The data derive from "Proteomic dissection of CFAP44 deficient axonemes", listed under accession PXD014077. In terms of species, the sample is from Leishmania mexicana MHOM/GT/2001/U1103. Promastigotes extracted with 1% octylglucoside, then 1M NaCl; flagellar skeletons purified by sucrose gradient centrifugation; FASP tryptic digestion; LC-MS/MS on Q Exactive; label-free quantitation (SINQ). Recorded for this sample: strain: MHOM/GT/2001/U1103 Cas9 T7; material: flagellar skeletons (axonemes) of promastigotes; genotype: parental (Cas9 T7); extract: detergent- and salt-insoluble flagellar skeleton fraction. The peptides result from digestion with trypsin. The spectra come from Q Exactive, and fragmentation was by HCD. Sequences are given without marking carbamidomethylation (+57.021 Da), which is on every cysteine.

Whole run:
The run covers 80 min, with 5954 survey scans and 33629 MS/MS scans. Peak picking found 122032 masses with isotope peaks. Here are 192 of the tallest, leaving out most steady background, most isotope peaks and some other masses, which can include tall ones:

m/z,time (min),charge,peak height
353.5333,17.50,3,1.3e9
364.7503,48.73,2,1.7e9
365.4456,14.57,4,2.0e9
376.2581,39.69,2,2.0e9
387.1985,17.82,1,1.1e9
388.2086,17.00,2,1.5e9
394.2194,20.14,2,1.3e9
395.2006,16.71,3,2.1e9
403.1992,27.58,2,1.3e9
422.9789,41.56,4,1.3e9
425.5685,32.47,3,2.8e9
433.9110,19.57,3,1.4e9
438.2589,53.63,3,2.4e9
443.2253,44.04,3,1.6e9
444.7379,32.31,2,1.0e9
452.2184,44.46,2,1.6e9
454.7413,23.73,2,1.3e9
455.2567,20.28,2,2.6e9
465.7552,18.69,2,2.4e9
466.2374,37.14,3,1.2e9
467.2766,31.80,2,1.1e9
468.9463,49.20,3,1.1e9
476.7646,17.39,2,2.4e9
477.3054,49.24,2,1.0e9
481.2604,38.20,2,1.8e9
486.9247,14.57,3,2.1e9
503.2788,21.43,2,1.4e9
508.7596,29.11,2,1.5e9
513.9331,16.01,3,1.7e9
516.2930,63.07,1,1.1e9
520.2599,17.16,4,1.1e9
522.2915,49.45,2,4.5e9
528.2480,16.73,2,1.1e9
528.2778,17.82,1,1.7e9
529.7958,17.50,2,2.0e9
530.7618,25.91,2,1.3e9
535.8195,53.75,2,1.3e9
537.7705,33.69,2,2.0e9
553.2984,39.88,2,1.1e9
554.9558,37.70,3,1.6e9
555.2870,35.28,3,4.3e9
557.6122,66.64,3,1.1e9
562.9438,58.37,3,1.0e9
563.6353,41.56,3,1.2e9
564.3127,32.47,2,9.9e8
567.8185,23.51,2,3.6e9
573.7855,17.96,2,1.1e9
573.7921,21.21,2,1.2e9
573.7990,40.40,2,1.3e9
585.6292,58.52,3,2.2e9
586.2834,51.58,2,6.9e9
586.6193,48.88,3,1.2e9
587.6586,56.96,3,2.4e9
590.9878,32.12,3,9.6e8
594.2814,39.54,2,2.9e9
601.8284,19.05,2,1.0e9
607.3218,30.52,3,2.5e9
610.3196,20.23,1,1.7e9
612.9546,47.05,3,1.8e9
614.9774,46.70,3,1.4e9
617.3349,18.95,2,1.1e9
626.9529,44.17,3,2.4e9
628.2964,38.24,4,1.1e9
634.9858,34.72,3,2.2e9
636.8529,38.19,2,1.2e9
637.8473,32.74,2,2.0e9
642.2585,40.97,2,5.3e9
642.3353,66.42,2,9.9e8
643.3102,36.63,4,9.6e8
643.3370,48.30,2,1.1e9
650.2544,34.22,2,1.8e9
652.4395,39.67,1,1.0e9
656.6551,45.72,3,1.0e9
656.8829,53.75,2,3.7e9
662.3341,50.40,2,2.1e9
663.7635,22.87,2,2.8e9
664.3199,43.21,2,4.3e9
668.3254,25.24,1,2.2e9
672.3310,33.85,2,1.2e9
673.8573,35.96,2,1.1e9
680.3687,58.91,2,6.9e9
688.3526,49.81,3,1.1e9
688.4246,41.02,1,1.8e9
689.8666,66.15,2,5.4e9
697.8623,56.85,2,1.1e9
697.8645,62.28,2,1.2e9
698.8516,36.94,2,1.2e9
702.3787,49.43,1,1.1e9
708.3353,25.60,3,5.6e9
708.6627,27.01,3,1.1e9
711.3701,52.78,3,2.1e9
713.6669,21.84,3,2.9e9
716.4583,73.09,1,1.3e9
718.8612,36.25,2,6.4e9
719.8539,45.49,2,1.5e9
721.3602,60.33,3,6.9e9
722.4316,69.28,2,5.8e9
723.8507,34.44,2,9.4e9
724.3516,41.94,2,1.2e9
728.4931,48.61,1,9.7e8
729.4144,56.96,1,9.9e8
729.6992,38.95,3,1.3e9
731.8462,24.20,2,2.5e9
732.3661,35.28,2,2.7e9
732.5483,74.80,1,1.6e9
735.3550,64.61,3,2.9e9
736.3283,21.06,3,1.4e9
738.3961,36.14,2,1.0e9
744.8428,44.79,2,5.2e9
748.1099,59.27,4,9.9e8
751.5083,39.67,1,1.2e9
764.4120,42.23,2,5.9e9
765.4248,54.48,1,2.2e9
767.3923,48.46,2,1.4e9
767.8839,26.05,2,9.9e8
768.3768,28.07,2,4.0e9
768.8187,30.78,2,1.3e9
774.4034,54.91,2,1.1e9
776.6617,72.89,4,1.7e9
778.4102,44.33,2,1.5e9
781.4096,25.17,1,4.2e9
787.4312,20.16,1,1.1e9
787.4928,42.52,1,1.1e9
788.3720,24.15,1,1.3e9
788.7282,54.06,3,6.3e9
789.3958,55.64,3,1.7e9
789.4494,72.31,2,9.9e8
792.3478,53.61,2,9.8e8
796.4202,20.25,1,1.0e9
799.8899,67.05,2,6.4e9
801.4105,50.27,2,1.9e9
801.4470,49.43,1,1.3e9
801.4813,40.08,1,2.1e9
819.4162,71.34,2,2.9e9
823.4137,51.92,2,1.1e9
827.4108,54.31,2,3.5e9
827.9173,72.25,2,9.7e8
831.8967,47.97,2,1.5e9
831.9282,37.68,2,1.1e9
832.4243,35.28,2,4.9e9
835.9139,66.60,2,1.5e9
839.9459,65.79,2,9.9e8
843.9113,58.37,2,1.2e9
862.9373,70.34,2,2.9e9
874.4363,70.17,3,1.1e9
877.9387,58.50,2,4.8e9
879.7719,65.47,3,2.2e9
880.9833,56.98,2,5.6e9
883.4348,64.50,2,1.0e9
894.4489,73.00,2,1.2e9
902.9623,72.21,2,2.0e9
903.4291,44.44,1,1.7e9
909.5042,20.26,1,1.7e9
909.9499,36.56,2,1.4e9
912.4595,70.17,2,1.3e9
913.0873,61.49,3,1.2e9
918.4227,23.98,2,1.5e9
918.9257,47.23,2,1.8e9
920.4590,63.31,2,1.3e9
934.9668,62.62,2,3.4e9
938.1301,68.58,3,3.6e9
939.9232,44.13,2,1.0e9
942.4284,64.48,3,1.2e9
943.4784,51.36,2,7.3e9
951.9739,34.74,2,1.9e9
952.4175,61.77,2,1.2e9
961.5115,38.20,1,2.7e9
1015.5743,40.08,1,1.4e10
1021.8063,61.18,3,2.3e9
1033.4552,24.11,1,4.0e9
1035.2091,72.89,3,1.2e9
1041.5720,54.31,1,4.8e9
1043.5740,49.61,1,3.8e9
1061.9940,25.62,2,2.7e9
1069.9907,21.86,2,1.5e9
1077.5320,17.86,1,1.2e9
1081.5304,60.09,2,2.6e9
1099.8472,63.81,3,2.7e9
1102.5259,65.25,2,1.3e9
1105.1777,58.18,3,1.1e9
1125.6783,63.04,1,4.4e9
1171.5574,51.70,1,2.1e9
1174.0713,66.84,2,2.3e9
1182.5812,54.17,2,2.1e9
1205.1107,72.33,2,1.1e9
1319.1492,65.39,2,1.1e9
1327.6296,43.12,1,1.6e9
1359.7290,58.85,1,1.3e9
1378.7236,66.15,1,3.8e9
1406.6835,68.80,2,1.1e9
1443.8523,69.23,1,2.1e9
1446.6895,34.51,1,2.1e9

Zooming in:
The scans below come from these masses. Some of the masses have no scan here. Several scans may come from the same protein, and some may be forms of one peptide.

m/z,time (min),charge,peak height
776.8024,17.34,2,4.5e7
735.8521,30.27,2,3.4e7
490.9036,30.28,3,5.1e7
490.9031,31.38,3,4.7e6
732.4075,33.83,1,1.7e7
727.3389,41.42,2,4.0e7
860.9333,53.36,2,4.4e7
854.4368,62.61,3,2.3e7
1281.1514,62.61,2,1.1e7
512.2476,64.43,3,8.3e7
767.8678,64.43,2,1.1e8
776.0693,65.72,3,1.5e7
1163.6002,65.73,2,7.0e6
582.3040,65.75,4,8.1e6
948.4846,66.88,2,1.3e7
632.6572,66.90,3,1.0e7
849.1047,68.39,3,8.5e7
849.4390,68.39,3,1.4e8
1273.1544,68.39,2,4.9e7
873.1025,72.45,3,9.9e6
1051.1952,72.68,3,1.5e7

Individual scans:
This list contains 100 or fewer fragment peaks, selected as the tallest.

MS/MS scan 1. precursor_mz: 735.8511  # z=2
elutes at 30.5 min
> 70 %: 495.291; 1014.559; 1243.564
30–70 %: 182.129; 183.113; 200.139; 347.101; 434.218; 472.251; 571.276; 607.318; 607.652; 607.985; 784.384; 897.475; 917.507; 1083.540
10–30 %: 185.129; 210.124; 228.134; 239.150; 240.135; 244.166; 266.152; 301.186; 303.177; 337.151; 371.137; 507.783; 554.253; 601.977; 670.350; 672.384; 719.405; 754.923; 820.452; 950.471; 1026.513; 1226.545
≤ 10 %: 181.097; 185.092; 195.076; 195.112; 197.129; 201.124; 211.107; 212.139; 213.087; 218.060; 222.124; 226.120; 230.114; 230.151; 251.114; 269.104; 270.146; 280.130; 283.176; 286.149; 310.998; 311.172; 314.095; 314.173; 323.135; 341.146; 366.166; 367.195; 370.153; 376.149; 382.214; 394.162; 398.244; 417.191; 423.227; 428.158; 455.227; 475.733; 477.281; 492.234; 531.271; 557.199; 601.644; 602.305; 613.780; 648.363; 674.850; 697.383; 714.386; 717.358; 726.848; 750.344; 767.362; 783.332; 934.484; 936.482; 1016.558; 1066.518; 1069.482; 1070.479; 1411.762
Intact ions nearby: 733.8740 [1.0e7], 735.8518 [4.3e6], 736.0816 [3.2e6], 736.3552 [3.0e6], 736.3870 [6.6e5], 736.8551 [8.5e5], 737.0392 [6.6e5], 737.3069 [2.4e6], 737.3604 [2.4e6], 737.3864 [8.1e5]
Explained peaks:
y2 +QR 303.177
y3 +M 434.218
y4 +H 571.276
y5 +V 670.350
y6 +N 784.384
y7 +L 897.475
y8 +E 1026.513
y9 +G 1083.540
y10 +C 1243.564
b2 +QV 228.134
y2-NH3 286.149
y3-NH3 417.191
y4-NH3 554.253
y6-NH3 767.362
y9-NH3 1066.518
y10-NH3 1226.545
b2-H2O 210.124
b2-NH3 211.107
b3-H2O 370.153
b3-NH3 371.137
b4-NH3 428.158
b5-NH3 557.199
a2 200.139
precursor-H2O++ 726.848
internal-CGE 347.101
Possible peptides:
  QVCGELNVHMQR - 99%
From: EF-hand domain-containing protein (LMXM_24_1560, E9AX01)

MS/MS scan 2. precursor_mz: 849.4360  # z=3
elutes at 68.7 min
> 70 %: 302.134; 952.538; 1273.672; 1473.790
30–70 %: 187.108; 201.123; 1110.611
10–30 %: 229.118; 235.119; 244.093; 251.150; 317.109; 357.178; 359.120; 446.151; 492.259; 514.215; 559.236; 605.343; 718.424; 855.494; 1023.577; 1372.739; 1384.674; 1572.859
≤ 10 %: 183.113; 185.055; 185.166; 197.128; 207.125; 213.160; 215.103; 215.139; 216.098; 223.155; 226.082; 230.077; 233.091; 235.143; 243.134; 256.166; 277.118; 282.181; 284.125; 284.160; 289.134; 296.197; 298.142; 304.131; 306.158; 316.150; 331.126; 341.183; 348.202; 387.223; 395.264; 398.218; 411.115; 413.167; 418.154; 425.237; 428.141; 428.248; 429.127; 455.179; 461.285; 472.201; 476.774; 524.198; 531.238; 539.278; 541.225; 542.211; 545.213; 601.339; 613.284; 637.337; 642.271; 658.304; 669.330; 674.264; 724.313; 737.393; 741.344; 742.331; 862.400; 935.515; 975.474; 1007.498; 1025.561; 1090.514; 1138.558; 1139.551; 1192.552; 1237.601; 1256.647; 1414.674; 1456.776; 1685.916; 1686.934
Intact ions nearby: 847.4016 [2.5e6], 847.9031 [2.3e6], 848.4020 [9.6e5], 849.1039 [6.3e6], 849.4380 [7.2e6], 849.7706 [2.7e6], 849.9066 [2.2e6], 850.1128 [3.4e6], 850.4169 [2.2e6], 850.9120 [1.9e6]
Explained peaks:
y2 +MR 306.158
y4 +SV 492.259
y5 +I 605.343
y6 +I 718.424
y7 +H 855.494
y7++ 428.248
y8 +P 952.538
y8++ 476.774
y9 +A 1023.577
y10 +S 1110.611
y11 +Y 1273.672
y11++ 637.337
y12 +V 1372.739
y13 +T 1473.790
y13++ 737.393
y14 +V 1572.859
b2 +SV 187.108
b3 +D 302.134
y2-NH3 289.134
y8-NH3 935.515
y11-NH3 1256.647
y13-NH3 1456.776
b3-H2O 284.125
internal-IS-H2O 183.113
internal-LV-CO 185.166
internal-IS 201.123
internal-PH-CO 207.125
internal-LV 213.160
internal-VD 215.103
internal-EL-CO 215.139
internal-NE-CO 216.098
internal-HI-CO 223.155
internal-NE-H2O 226.082
internal-DI 229.118
internal-DN 230.077
internal-PH 235.119
internal-EL 243.134
internal-NE 244.093
internal-HI 251.150
internal-DIS-H2O 298.142
internal-DIS 316.150
internal-SDN 317.109
internal-PHI 348.202
internal-NEL 357.178
internal-DNE 359.120
internal-SDNE 446.151
internal-PHII 461.285
internal-DNEL 472.201
Possible peptides:
  SVDISDNELVTVYSAPHIISVMR as its M+1 isotope - 75%
  SVDISDN(+0.98)ELVTVYSAPHIISVMR - 25%
Deamidation and a 13C precursor both add about 1 Da.
From: EF-hand domain-containing protein (LMXM_24_1560, E9AX01)

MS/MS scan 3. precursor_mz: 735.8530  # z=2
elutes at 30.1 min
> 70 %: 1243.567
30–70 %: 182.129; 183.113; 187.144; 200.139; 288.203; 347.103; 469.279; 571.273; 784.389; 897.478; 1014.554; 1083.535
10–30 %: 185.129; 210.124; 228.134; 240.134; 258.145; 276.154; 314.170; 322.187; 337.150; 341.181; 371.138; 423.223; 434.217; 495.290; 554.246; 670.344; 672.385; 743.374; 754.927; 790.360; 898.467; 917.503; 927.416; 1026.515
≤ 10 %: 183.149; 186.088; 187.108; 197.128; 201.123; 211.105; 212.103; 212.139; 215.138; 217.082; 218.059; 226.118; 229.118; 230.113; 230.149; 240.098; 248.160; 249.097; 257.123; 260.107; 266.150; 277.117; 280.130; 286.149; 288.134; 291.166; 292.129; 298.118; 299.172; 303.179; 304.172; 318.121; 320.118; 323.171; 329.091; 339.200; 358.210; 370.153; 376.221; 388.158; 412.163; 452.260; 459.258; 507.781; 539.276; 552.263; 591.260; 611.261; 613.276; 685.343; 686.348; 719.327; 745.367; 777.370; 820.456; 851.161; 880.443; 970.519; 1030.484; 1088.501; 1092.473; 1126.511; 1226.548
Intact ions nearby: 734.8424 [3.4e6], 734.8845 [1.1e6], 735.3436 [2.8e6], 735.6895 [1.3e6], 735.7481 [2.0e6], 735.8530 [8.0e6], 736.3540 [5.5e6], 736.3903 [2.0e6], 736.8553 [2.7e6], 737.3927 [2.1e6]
The same precursor as scan 1 and at about the same time. Recurring here: scan 1's y3, y4, y5, y6, y7, y8, y9 and y10.
Explained peaks:
y2 +QR 303.179
y3 +M 434.217
y4 +H 571.273
y5 +V 670.344
y6 +N 784.389
y7 +L 897.478
y8 +E 1026.515
y9 +G 1083.535
y10 +C 1243.567
b2 +QV 228.134
y2-NH3 286.149
y4-NH3 554.246
y7-NH3 880.443
y10-NH3 1226.548
y10-H2O++ 613.276
b2-H2O 210.124
b2-NH3 211.105
b3-H2O 370.153
b3-NH3 371.138
a2 200.139
internal-CGE-H2O 329.091
internal-CGE 347.103
Possible peptides:
  QVCGELNVHMQR - 99%
From: EF-hand domain-containing protein (LMXM_24_1560, E9AX01)

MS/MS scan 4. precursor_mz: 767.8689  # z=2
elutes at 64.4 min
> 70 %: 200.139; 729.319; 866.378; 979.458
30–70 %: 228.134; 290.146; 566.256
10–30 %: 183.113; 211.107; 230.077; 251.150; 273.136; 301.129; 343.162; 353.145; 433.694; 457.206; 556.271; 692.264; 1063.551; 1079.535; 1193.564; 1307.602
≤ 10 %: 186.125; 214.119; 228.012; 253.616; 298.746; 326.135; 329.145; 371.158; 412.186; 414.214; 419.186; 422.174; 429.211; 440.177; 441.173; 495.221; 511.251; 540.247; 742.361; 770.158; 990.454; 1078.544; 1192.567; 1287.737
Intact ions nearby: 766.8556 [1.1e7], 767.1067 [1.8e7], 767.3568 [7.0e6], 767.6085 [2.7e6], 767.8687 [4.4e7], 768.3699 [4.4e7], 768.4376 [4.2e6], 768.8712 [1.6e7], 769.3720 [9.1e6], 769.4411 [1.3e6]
Explained peaks:
y2 +DR 290.146
y3 +E 419.186
y4 +F 566.256
y5 +Y 729.319
y6 +H 866.378
y6++ 433.694
y7 +L 979.458
y8 +V 1078.544
y9 +N 1192.567
y10 +D 1307.602
b2 +NL 228.134
b3 +D 343.162
b4 +N 457.206
b5 +V 556.271
b2-NH3 211.107
b3-NH3 326.135
b4-NH3 440.177
a2 200.139
a4 429.211
internal-NV-CO 186.125
internal-NV 214.119
internal-DN 230.077
internal-LH 251.150
internal-HY-CO 273.136
internal-HY 301.129
internal-DNV 329.145
internal-LHY 414.214
Possible peptides:
  NLDNVLHYFEDR - 99%
From: EF-hand domain-containing protein (LMXM_24_1560, E9AX01)

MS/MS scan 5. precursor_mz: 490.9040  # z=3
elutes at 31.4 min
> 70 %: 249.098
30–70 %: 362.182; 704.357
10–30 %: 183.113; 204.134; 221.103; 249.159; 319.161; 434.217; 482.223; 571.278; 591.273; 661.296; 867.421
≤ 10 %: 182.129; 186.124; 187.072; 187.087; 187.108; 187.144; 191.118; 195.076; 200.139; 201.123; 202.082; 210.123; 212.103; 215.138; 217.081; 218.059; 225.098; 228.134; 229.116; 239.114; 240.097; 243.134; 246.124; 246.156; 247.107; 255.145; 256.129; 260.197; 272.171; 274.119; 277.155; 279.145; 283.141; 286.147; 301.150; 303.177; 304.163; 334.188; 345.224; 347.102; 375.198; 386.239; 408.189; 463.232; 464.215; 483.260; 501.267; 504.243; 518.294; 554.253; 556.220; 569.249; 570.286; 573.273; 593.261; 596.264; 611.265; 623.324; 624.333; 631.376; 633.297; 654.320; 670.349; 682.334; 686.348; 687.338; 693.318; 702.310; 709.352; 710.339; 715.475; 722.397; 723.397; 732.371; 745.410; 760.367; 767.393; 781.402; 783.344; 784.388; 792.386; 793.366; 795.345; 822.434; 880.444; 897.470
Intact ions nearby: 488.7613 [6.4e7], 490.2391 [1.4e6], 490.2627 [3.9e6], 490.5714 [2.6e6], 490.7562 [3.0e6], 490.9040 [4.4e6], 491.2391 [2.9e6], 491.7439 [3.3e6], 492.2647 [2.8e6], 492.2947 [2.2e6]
The same neutral mass as scan 3, at another charge. The peaks in common include scan 3's b2, y2, y3, y4, y5, y6 and y7.
Explained peaks:
y2 +QR 303.177
y3 +M 434.217
y4 +H 571.278
y4++ 286.147
y5 +V 670.349
y6 +N 784.388
y7 +L 897.470
b2 +QV 228.134
y4-NH3 554.253
y7-NH3 880.444
b2-H2O 210.123
b5-H2O 556.220
b7-H2O 783.344
a2 200.139
Possible peptides:
  QVCGELNVHMQR - 90%
From: EF-hand domain-containing protein (LMXM_24_1560, E9AX01)

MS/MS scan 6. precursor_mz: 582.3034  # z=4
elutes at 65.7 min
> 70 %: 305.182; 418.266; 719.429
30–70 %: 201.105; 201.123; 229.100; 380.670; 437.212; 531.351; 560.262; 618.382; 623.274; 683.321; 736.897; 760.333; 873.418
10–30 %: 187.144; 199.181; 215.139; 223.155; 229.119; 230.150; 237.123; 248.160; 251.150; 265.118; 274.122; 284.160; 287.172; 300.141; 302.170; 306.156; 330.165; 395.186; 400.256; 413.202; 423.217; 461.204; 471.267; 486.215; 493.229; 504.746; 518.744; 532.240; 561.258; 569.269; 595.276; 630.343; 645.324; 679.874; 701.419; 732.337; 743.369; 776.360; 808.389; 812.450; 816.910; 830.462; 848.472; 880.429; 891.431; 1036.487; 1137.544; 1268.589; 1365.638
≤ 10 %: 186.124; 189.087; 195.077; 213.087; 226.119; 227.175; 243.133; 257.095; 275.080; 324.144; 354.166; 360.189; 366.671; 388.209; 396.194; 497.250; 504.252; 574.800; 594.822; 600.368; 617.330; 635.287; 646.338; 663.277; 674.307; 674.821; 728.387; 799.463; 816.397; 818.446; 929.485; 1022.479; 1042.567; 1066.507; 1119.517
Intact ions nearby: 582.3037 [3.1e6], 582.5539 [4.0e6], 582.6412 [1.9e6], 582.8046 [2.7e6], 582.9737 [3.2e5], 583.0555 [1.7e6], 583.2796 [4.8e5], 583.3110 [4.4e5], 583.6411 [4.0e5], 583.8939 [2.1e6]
Explained peaks:
y2 +TK 248.160
y3 +G 305.182
y4 +L 418.266
y5 +L 531.351
y6 +S 618.382
y7 +T 719.429
y8 +E 848.472
b2 +PM 229.100
b3 +A 300.141
b4 +W 486.215
b5 +H 623.274
b6 +H 760.333
b6++ 380.670
b7 +I 873.418
b7++ 437.212
b8 +Y 1036.487
b8++ 518.744
b9++ +T 569.269
b11 +LD 1365.638
b11++ 683.321
y2-H2O 230.150
y3-H2O 287.172
y4-H2O 400.256
y4-NH3++ 201.123
y6-H2O 600.368
y7-H2O 701.419
y8-H2O 830.462
b9-H2O 1119.517
b9-H2O++ 560.262
a2 201.105
a5 595.276
a6 732.337
internal-TL-CO 187.144
internal-TS 189.087
internal-LL-CO 199.181
internal-TL 215.139
internal-HI-CO 223.155
internal-LL 227.175
internal-LD 229.119
internal-YT-CO 237.123
internal-LE 243.133
internal-HI 251.150
internal-YT 265.118
internal-TSL-H2O 284.160
internal-TSL 302.170
internal-WH 324.144
internal-TLD 330.165
internal-HHI 388.209
internal-WHH 461.204
internal-YTLD 493.229
internal-AWHH 532.240
Possible peptides:
  PMAWHHIYTLDLETSLLGTK - 99%
From: EF-hand domain-containing protein (LMXM_24_1560, E9AX01)

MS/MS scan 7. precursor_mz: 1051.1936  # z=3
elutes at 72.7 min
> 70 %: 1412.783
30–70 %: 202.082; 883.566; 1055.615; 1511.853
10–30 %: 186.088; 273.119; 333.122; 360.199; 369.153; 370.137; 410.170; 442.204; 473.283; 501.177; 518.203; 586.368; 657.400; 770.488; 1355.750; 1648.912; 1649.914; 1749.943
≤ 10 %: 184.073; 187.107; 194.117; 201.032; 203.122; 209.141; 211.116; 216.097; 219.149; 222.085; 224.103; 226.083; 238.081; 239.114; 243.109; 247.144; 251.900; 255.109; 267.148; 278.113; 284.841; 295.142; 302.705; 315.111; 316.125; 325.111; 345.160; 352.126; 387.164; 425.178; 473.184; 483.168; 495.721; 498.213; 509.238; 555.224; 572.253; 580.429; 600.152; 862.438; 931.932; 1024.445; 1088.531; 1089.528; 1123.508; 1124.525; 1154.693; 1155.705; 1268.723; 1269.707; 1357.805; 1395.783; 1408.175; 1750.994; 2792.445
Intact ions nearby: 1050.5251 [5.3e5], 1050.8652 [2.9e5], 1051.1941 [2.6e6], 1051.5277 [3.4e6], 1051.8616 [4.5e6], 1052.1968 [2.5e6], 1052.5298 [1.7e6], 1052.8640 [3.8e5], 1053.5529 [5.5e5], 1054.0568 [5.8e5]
Explained peaks:
y3 +GQR 360.199
y4 +L 473.283
y5 +I 586.368
y6 +A 657.400
y7 +I 770.488
y8 +I 883.566
y10 +GD 1055.615
y11 +V 1154.693
y12 +N 1268.723
y13 +S 1355.750
y14 +G 1412.783
y15 +V 1511.853
y16 +H 1648.912
y17 +T 1749.943
b2 +AN 186.088
b3 +S 273.119
b4 +N 387.164
b5 +M 518.203
b3-H2O 255.109
b4-H2O 369.153
b4-NH3 370.137
b5-NH3 501.177
internal-NS-H2O 184.073
internal-NS 202.082
internal-NT 216.097
internal-VF-CO 219.149
internal-TH 239.114
internal-VF 247.144
internal-FF-CO 267.148
internal-YN 278.113
internal-FF 295.142
internal-SNM-H2O 315.111
internal-NSN 316.125
internal-SNM 333.122
internal-NMV 345.160
internal-FFD 410.170
internal-VFFD 509.238
y11 iso1 1155.705
y16 iso1 1649.914
Possible peptides:
  ANSNMVFFDVYNTHVGSNVGDIIAILGQR - 99%
From: EF-hand domain-containing protein (LMXM_24_1560, E9AX01)

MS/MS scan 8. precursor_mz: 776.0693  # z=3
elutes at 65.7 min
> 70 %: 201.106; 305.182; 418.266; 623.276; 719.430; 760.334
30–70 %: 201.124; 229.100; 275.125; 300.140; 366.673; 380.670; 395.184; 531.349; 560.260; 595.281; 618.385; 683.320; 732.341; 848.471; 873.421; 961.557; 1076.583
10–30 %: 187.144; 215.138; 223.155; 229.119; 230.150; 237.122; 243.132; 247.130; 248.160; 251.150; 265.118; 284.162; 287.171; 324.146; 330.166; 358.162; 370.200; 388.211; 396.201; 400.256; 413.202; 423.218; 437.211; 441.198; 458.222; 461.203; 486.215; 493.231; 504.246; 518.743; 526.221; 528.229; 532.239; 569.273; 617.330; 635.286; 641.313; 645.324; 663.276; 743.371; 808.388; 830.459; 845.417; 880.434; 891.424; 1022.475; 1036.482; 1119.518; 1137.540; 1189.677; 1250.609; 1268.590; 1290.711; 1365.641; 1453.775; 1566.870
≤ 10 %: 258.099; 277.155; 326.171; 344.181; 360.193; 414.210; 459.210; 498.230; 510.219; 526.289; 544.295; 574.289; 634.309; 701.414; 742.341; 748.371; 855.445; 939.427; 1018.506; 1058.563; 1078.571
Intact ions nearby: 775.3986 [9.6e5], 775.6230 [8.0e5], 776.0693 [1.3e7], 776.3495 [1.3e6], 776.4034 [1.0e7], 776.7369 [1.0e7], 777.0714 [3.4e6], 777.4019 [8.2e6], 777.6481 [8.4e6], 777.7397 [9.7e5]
The same neutral mass as scan 6, at another charge and at about the same time. The peaks in common include scan 6's b11++, y2, y3, y4, y5, y6, y7 and y8.
Explained peaks:
y2 +TK 248.160
y3 +G 305.182
y4 +L 418.266
y5 +L 531.349
y6 +S 618.385
y7 +T 719.430
y8 +E 848.471
y9 +L 961.557
y10 +D 1076.583
y11 +L 1189.677
y12 +T 1290.711
y13 +Y 1453.775
y14 +I 1566.870
b2 +PM 229.100
b3 +A 300.140
b4 +W 486.215
b5 +H 623.276
b6 +H 760.334
b6++ 380.670
b7 +I 873.421
b7++ 437.211
b8 +Y 1036.482
b8++ 518.743
b9 +T 1137.540
b9++ 569.273
b10 +L 1250.609
b11 +D 1365.641
b11++ 683.320
y2-H2O 230.150
y3-H2O 287.171
y4-H2O 400.256
y4-NH3++ 201.124
y7-H2O 701.414
y8-H2O 830.459
y10-H2O 1058.563
b9-H2O 1119.518
b9-H2O++ 560.260
a2 201.106
a4 458.222
a5 595.281
a6 732.341
internal-TL-CO 187.144
internal-TL 215.138
internal-HI-CO 223.155
internal-LD 229.119
internal-YT-CO 237.122
internal-LE 243.132
internal-HH-CO 247.130
internal-HI 251.150
internal-YT 265.118
internal-HH 275.125
internal-IY 277.155
internal-WH 324.146
internal-LET-H2O 326.171
internal-TLD 330.166
internal-LET 344.181
internal-DLE 358.162
internal-HHI 388.211
internal-AWH 395.184
internal-HIY 414.210
internal-DLET 459.210
internal-WHH 461.203
internal-YTLD 493.231
internal-MAWH 526.221
internal-AWHH 532.239
internal-WHHI 574.289
Possible peptides:
  PMAWHHIYTLDLETSLLGTK - 99%
From: EF-hand domain-containing protein (LMXM_24_1560, E9AX01)

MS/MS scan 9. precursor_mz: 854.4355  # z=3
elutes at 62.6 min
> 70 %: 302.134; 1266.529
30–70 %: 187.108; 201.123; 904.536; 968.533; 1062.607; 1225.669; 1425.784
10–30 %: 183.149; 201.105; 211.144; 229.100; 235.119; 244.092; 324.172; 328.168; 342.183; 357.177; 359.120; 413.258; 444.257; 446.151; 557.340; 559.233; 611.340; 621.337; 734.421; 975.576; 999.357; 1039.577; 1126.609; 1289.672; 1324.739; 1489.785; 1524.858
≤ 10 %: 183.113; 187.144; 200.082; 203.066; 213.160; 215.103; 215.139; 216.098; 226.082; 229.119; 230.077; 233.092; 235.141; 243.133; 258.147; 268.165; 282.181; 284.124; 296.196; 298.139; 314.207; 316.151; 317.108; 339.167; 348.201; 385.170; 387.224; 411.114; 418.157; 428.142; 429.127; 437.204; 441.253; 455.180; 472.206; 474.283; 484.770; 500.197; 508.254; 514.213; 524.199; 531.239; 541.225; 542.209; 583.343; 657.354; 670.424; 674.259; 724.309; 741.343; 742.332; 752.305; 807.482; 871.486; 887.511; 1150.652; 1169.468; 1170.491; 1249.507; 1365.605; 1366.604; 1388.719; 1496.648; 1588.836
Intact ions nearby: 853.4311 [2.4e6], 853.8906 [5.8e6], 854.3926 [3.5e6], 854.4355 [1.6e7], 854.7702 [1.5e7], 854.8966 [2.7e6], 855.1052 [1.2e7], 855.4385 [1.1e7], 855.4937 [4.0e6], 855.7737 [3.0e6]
Explained peaks:
y4 508.254
y5 +I 621.337
y6 +I 734.421
y7 +H 871.486
y8 +P 968.533
y8++ 484.770
y9 +A 1039.577
y10 +S 1126.609
y11 +Y 1289.672
y12 +V 1388.719
y13 +T 1489.785
y14 +V 1588.836
b2 +SV 187.108
b3 +D 302.134
y4-CH4SO 444.257
y5-CH4SO 557.340
y6-CH4SO 670.424
y7-CH4SO 807.482
y8-CH4SO 904.536
y9-CH4SO 975.576
y10-CH4SO 1062.607
y11-CH4SO 1225.669
y12-CH4SO 1324.739
y13-CH4SO 1425.784
y14-CH4SO 1524.858
b3-H2O 284.124
internal-LVT-H2O 296.196
internal-DIS-H2O 298.139
internal-LVT 314.207
internal-DIS 316.151
internal-SDN 317.108
internal-NEL-H2O 339.167
internal-PHI 348.201
internal-NEL 357.177
internal-DNE 359.120
internal-SDNE 446.151
internal-DNEL 472.206
Possible peptides:
  SVDISDNELVTVYSAPHIISVM(+15.99)R - 99%
From: EF-hand domain-containing protein (LMXM_24_1560, E9AX01)
Looks chimeric with: LPMVPGLSCGEEMMR/2 at m/z 853.89, with b2 211.144, b3 342.183, b4 441.253, y6 752.305, y10 1169.468, y11 1266.529

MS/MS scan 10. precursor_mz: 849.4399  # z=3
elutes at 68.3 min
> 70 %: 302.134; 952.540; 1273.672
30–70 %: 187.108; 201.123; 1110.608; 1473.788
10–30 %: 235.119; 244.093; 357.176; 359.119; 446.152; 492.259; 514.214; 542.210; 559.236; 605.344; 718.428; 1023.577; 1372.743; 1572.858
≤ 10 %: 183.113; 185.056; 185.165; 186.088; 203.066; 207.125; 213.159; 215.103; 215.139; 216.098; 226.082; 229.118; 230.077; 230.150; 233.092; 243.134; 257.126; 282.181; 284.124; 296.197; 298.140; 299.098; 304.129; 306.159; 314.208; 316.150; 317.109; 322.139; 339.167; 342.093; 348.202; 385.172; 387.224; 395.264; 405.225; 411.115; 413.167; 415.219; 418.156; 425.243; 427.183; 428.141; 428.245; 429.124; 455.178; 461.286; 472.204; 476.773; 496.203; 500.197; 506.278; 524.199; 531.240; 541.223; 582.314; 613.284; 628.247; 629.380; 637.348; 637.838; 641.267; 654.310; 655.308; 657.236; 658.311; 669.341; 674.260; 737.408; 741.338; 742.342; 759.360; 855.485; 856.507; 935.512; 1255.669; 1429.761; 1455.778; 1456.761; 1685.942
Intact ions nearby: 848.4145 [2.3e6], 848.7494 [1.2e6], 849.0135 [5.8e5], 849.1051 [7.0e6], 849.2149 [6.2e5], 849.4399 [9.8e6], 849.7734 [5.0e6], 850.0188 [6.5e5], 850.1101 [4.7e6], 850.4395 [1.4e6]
Explained peaks:
y2 +MR 306.159
y3 +V 405.225
y4 +S 492.259
y5 +I 605.344
y6 +I 718.428
y7 +H 855.485
y7++ 428.245
y8 +P 952.540
y8++ 476.773
y9 +A 1023.577
y10 +S 1110.608
y11 +Y 1273.672
y12 +V 1372.743
y13 +T 1473.788
y14 +V 1572.858
y15 +L 1685.942
b2 +SV 187.108
b3 +D 302.134
b4 +I 415.219
y8-NH3 935.512
y11-H2O 1255.669
y13-H2O 1455.778
y13-NH3 1456.761
b3-H2O 284.124
a4 387.224
internal-IS-H2O 183.113
internal-SD-H2O 185.056
internal-LV-CO 185.165
internal-IS 201.123
internal-SD 203.066
internal-PH-CO 207.125
internal-LV 213.159
internal-VD 215.103
internal-EL-CO 215.139
internal-NE-CO 216.098
internal-NE-H2O 226.082
internal-DI 229.118
internal-DN 230.077
internal-PH 235.119
internal-EL 243.134
internal-NE 244.093
internal-LVT-H2O 296.197
internal-DIS-H2O 298.140
internal-SDN-H2O 299.098
internal-YSA-H2O 304.129
internal-LVT 314.208
internal-DIS 316.150
internal-SDN 317.109
internal-YSA 322.139
internal-NEL-H2O 339.167
internal-PHI 348.202
internal-NEL 357.176
internal-DNE 359.119
internal-SDNE 446.152
internal-PHII 461.286
internal-DNEL 472.204
Possible peptides:
  SVDISDNELVTVYSAPHIISVMR as its M+1 isotope - 98%
From: EF-hand domain-containing protein (LMXM_24_1560, E9AX01)

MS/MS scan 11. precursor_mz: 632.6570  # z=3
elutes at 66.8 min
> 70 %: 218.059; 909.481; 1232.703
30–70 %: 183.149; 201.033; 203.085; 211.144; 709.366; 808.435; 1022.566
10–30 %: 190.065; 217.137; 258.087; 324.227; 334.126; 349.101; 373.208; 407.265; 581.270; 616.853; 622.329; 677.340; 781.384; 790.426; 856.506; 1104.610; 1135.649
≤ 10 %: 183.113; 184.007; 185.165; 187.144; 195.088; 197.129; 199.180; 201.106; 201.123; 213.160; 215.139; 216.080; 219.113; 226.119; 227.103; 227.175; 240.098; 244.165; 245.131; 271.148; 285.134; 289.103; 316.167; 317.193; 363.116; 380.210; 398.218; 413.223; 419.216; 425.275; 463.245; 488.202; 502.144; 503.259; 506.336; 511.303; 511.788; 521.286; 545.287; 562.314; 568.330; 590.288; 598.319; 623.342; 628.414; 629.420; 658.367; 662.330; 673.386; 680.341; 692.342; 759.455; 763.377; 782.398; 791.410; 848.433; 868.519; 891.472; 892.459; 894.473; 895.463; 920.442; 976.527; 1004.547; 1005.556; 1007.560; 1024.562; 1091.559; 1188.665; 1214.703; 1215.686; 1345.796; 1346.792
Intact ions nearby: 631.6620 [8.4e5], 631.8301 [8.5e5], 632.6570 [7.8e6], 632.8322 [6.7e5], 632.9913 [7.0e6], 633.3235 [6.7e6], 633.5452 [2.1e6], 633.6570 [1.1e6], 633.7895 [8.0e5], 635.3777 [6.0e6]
Explained peaks:
y4 521.286
y5 +T 622.329
y6 +S 709.366
y7 +V 808.435
y8 +T 909.481
y9 +I 1022.566
y9++ 511.788
y10 +L 1135.649
y10++ 568.330
y11 +P 1232.703
y11++ 616.853
y12 +L 1345.796
b2 +GC 218.059
b3 +M 349.101
y6-NH3 692.342
y7-H2O 790.426
y7-NH3 791.410
y8-H2O 891.472
y8-NH3 892.459
y9-H2O 1004.547
y11-H2O 1214.703
y11-NH3 1215.686
a2 190.065
internal-TV-H2O 183.113
internal-LP-CO 183.149
internal-IT-CO 187.144
internal-IT-H2O 197.129
internal-LI-CO 199.180
internal-TV 201.123
internal-MA 203.085
internal-LP 211.144
internal-IT 215.139
internal-ML-CO 217.137
internal-LI 227.175
internal-ML 245.131
internal-AML 316.167
internal-LPL 324.227
internal-MAM 334.126
internal-CMA 363.116
internal-AMLP 413.223
internal-PLIT 425.275
y9-H2O iso1 1005.556
y12 iso1 1346.792
Possible peptides:
  GCMAMLPLITVSTSMRK - 99%
From: EF-hand domain-containing protein (LMXM_24_1560, E9AX01)

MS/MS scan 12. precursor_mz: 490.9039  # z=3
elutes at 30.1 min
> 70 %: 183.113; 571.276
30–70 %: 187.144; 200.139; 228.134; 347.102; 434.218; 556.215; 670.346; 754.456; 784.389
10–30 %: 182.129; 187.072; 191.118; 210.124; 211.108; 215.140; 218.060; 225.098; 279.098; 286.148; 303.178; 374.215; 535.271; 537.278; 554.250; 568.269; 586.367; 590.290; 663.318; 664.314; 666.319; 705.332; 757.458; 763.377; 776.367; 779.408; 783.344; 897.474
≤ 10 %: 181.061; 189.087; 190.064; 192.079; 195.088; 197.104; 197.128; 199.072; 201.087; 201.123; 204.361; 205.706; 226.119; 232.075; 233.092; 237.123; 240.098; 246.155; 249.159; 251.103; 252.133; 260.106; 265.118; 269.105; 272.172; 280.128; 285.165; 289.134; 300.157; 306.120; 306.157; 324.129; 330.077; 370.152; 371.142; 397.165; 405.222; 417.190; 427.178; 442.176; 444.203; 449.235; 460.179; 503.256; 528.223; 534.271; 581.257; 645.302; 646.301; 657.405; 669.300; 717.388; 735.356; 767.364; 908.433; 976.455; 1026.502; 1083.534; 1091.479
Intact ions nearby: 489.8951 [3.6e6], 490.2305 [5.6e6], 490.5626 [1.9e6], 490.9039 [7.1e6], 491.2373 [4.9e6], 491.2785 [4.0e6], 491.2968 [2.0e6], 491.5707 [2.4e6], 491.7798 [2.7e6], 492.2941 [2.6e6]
Same precursor as scan 5. Shared peaks include that scan's b2, y2, y3, y4, y5, y6 and y7.
Explained peaks:
y2 +QR 303.178
y3 +M 434.218
y4 +H 571.276
y5 +V 670.346
y6 +N 784.389
y7 +L 897.474
y7++ 449.235
y9 +GE 1083.534
b2 +QV 228.134
y2-H2O 285.165
y2-NH3 286.148
y3-NH3 417.190
y4-NH3 554.250
y6-NH3 767.364
b2-H2O 210.124
b2-NH3 211.108
b3-H2O 370.152
b3-NH3 371.142
b4-H2O 427.178
b5-H2O 556.215
b6-H2O 669.300
b7-H2O 783.344
a2 200.139
internal-GE 187.072
internal-CG-CO 190.064
internal-CG 218.060
internal-VC 260.106
internal-HM 269.105
internal-GEL 300.157
internal-CGE 347.102
internal-HMQ 397.165
Possible peptides:
  QVCGELNVHMQR - 99%
From: EF-hand domain-containing protein (LMXM_24_1560, E9AX01)

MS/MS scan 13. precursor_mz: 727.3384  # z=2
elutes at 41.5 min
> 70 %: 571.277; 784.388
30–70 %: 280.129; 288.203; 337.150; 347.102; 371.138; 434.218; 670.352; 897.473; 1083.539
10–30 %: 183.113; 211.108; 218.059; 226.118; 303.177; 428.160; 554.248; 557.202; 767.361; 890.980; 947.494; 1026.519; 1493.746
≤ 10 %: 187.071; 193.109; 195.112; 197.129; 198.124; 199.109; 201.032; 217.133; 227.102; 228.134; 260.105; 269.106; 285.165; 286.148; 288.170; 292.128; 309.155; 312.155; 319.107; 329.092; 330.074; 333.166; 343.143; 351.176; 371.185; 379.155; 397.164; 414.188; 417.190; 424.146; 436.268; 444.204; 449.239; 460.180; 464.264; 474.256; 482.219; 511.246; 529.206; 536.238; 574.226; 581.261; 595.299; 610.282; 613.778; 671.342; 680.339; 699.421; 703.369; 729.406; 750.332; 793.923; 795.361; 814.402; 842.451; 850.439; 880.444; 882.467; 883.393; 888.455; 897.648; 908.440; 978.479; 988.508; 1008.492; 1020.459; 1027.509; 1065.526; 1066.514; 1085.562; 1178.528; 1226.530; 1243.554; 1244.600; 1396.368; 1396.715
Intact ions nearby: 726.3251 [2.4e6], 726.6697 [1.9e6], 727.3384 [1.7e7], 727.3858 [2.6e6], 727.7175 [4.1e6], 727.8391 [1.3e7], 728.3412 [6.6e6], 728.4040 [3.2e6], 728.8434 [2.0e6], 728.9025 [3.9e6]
Against scan 1, this peptide measures about 17.03 Da lighter. Shared peaks include scan 1's y2, y3, y4, y6, y7, y8 and y9. Shifted by that mass: that scan's b2 to 211.108.
Explained peaks:
y2 +QR 303.177
y3 +M 434.218
y4 +H 571.277
y6 +NV 784.388
y7 +L 897.473
y7++ 449.239
y8 +E 1026.519
y9 +G 1083.539
b2 +(-17.03)-QV 211.108
b3 +C 371.138
b4 +G 428.160
b5 +E 557.202
b8 +LNV 883.393
b9 +H 1020.459
y2-H2O 285.165
y2-NH3 286.148
y3-NH3 417.190
y4-NH3 554.248
y6-NH3 767.361
y7-NH3 880.444
y9-H2O 1065.526
y9-NH3 1066.514
y10-NH3 1226.530
y10-NH3++ 613.778
a2 183.113
a3 343.143
a5 529.206
internal-GE 187.071
internal-CG 218.059
internal-LN 228.134
internal-VC 260.105
internal-HM 269.106
internal-CGE-H2O 329.092
internal-CGE 347.102
internal-NVH 351.176
internal-HMQ 397.164
internal-LNVH 464.264
internal-NVHM 482.219
Possible peptides:
  (-17.03)-QVCGELNVHMQR - 99%
From: EF-hand domain-containing protein (LMXM_24_1560, E9AX01)

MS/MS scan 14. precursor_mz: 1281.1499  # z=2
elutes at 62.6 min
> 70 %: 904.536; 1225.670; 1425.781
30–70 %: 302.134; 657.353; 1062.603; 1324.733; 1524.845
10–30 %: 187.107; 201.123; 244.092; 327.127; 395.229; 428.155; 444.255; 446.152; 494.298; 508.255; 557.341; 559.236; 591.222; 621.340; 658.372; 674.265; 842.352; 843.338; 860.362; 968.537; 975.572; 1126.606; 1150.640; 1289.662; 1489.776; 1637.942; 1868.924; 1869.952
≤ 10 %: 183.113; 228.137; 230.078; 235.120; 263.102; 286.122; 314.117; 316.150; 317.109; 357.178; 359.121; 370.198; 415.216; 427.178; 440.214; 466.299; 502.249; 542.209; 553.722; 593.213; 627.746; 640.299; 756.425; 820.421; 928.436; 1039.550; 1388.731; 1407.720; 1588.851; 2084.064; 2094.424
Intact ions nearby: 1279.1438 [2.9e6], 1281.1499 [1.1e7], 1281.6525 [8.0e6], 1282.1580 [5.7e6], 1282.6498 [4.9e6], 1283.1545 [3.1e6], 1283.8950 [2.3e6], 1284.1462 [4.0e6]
The same neutral mass as scan 9, at another charge and at about the same time. Recurring here: that scan's y4, y5, y8, y10, y11, y12, y13 and y14.
Explained peaks:
y4 508.255
y5 +I 621.340
y8 +PHI 968.537
y10 +SA 1126.606
y11 +Y 1289.662
y12 +V 1388.731
y13 +T 1489.776
y14 +V 1588.851
b2 +SV 187.107
b3 +D 302.134
b4 +I 415.216
b5 +S 502.249
b8 +DNE 860.362
y4-CH4SO 444.255
y5-CH4SO 557.341
y8-CH4SO 904.536
y9-CH4SO 975.572
y10-CH4SO 1062.603
y11-CH4SO 1225.670
y12-CH4SO 1324.733
y13-CH4SO 1425.781
y14-CH4SO 1524.845
y15-CH4SO 1637.942
b8-H2O 842.352
b8-NH3 843.338
internal-DIS 316.150
internal-SDN 317.109
internal-NEL 357.178
internal-DNE 359.121
internal-SDNE 446.152
Possible peptides:
  SVDISDNELVTVYSAPHIISVM(+15.99)R - 99%
From: EF-hand domain-containing protein (LMXM_24_1560, E9AX01)

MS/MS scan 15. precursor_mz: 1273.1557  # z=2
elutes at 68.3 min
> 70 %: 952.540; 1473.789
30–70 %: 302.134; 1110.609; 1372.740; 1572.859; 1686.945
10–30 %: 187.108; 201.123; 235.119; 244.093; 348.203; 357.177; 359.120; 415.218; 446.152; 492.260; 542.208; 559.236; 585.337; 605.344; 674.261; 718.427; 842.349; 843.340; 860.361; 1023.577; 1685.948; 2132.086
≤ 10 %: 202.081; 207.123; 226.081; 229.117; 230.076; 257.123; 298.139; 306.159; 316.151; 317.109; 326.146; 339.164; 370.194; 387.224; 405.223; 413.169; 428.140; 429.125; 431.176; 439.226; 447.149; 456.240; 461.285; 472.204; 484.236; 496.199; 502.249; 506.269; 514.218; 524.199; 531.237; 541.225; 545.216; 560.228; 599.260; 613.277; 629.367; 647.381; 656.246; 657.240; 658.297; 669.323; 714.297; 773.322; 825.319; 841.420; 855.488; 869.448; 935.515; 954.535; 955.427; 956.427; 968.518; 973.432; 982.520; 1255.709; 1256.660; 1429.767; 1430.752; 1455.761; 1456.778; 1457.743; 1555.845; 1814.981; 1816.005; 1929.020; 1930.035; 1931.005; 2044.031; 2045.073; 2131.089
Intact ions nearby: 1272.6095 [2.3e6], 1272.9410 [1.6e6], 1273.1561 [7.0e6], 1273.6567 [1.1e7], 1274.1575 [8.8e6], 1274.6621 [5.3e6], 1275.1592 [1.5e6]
Against scan 9, this peptide measures about 15.99 Da lighter. The peaks in common include that scan's b2 and b3. Shifted by that mass: that scan's y4 to 492.260, y5 to 605.344, y6 to 718.427, y7 to 855.488, y8 to 952.540.
Explained peaks:
y2 +MR 306.159
y3 +V 405.223
y4 +S 492.260
y5 +I 605.344
y6 +I 718.427
y7 +H 855.488
y8 +P 952.540
y9 +A 1023.577
y10 +S 1110.609
y12 +VY 1372.740
y13 +T 1473.789
y14 +V 1572.859
y15 +L 1685.948
y16 +E 1814.981
y17 +N 1929.020
y18 +D 2044.031
y19 +S 2131.089
b2 +SV 187.108
b3 +D 302.134
b4 +I 415.218
b5 +S 502.249
b8 +DNE 860.361
y8-NH3 935.515
y13-H2O 1455.761
y14-NH3 1555.845
b5-H2O 484.236
b6-H2O 599.260
b7-NH3 714.297
b8-H2O 842.349
b8-NH3 843.340
b9-H2O 955.427
b9-NH3 956.427
a4 387.224
internal-IS 201.123
internal-DN-CO 202.081
internal-PH-CO 207.123
internal-NE-H2O 226.081
internal-DI 229.117
internal-DN 230.076
internal-PH 235.119
internal-NE 244.093
internal-DIS-H2O 298.139
internal-DIS 316.151
internal-SDN 317.109
internal-NEL-H2O 339.164
internal-PHI 348.203
internal-NEL 357.177
internal-DNE 359.120
internal-DISD 431.176
internal-SDNE 446.152
internal-PHII 461.285
internal-DNEL 472.204
y15 iso1 1686.945
y17 iso1 1930.035
y19 iso1 2132.086
Possible peptides:
  SVDISDNELVTVYSAPHIISVMR - 99%
From: EF-hand domain-containing protein (LMXM_24_1560, E9AX01)

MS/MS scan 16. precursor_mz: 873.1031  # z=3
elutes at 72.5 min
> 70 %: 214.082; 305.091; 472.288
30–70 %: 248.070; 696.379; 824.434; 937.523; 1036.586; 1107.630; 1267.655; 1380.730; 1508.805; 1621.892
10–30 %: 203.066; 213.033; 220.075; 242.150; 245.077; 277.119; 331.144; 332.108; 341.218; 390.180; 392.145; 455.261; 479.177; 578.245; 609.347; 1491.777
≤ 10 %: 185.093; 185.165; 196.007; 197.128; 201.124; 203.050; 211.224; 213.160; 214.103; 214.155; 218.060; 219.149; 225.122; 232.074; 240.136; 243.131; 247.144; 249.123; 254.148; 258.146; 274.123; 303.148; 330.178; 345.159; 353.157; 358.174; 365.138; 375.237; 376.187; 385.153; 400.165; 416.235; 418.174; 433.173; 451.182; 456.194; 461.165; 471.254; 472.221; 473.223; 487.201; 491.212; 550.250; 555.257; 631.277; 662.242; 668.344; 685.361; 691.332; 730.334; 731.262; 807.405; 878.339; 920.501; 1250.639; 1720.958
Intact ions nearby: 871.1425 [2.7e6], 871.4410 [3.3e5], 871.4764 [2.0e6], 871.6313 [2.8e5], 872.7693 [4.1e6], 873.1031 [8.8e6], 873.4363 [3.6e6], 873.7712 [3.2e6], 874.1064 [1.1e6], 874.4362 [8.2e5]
Explained peaks:
y3 +SIR 375.237
y4 +P 472.288
y5 +H 609.347
y6 +S 696.379
y7 +Q 824.434
y8 +L 937.523
y9 +V 1036.586
y10 +A 1107.630
y11 +C 1267.655
y12 +L 1380.730
y13 +Q 1508.805
y14 +I 1621.892
y15 +V 1720.958
b2 +SC 248.070
b3 +G 305.091
b4 +L 418.174
y4-NH3 455.261
y7-NH3 807.405
y8-NH3 920.501
y11-NH3 1250.639
y13-NH3 1491.777
b4-H2O 400.165
b5-H2O 487.201
b7-H2O 731.262
b8-H2O 878.339
a2 220.075
a4 390.180
internal-PS 185.093
internal-VI-CO 185.165
internal-LS 201.124
internal-SD 203.066
internal-VI 213.160
internal-IQ-CO 214.155
internal-CG 218.060
internal-FV-CO 219.149
internal-CA 232.074
internal-GLS-H2O 240.136
internal-IQ 242.150
internal-DE 245.077
internal-FV 247.144
internal-EF-CO 249.123
internal-GLS 258.146
internal-LC 274.123
internal-EF 277.119
internal-CGL 331.144
internal-SDE 332.108
internal-VIQ 341.218
internal-LCA 345.159
internal-QSH 353.157
internal-EFV-H2O 358.174
internal-EFV 376.187
internal-DEF 392.145
internal-SDEF 479.177
internal-DEFV 491.212
Possible peptides:
  SCGLSDEFVIQLCAVLQSHPSIR as its M+1 isotope - 99%
From: EF-hand domain-containing protein (LMXM_24_1560, E9AX01)

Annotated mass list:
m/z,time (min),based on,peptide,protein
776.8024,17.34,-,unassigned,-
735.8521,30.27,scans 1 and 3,QVCGELNVHMQR,EF-hand domain-containing protein (E9AX01)
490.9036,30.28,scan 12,QVCGELNVHMQR,EF-hand domain-containing protein (E9AX01)
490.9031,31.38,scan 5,QVCGELNVHMQR,EF-hand domain-containing protein (E9AX01)
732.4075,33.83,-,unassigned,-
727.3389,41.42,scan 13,(-17.03)-QVCGELNVHMQR,EF-hand domain-containing protein (E9AX01)
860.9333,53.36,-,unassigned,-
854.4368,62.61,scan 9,SVDISDNELVTVYSAPHIISVM(+15.99)R,EF-hand domain-containing protein (E9AX01)
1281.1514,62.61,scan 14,SVDISDNELVTVYSAPHIISVM(+15.99)R,EF-hand domain-containing protein (E9AX01)
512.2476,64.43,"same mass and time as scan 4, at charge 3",NLDNVLHYFEDR,EF-hand domain-containing protein (E9AX01)
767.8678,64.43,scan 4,NLDNVLHYFEDR,EF-hand domain-containing protein (E9AX01)
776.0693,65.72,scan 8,PMAWHHIYTLDLETSLLGTK,EF-hand domain-containing protein (E9AX01)
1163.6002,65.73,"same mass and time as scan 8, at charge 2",PMAWHHIYTLDLETSLLGTK,EF-hand domain-containing protein (E9AX01)
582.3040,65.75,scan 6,PMAWHHIYTLDLETSLLGTK,EF-hand domain-containing protein (E9AX01)
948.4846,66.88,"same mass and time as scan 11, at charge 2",GCMAMLPLITVSTSMRK,EF-hand domain-containing protein (E9AX01)
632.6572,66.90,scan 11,GCMAMLPLITVSTSMRK,EF-hand domain-containing protein (E9AX01)
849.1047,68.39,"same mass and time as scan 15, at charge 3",SVDISDNELVTVYSAPHIISVMR,EF-hand domain-containing protein (E9AX01)
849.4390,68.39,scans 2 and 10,SVDISDNELVTVYSAPHIISVMR as its M+1 isotope,EF-hand domain-containing protein (E9AX01)
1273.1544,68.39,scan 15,SVDISDNELVTVYSAPHIISVMR,EF-hand domain-containing protein (E9AX01)
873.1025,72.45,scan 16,SCGLSDEFVIQLCAVLQSHPSIR as its M+1 isotope,EF-hand domain-containing protein (E9AX01)
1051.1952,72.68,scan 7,ANSNMVFFDVYNTHVGSNVGDIIAILGQR,EF-hand domain-containing protein (E9AX01)

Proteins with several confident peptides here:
- Scans 1, 2, 3, 4, 5, 6, 7, 8, 9, 10, 11, 12, 13, 14, 15 and 16: 7 peptides of EF-hand domain-containing protein (LMXM_24_1560, E9AX01). These scans cover residues 25-36, 46-82 and 87-173 of its 600 residues.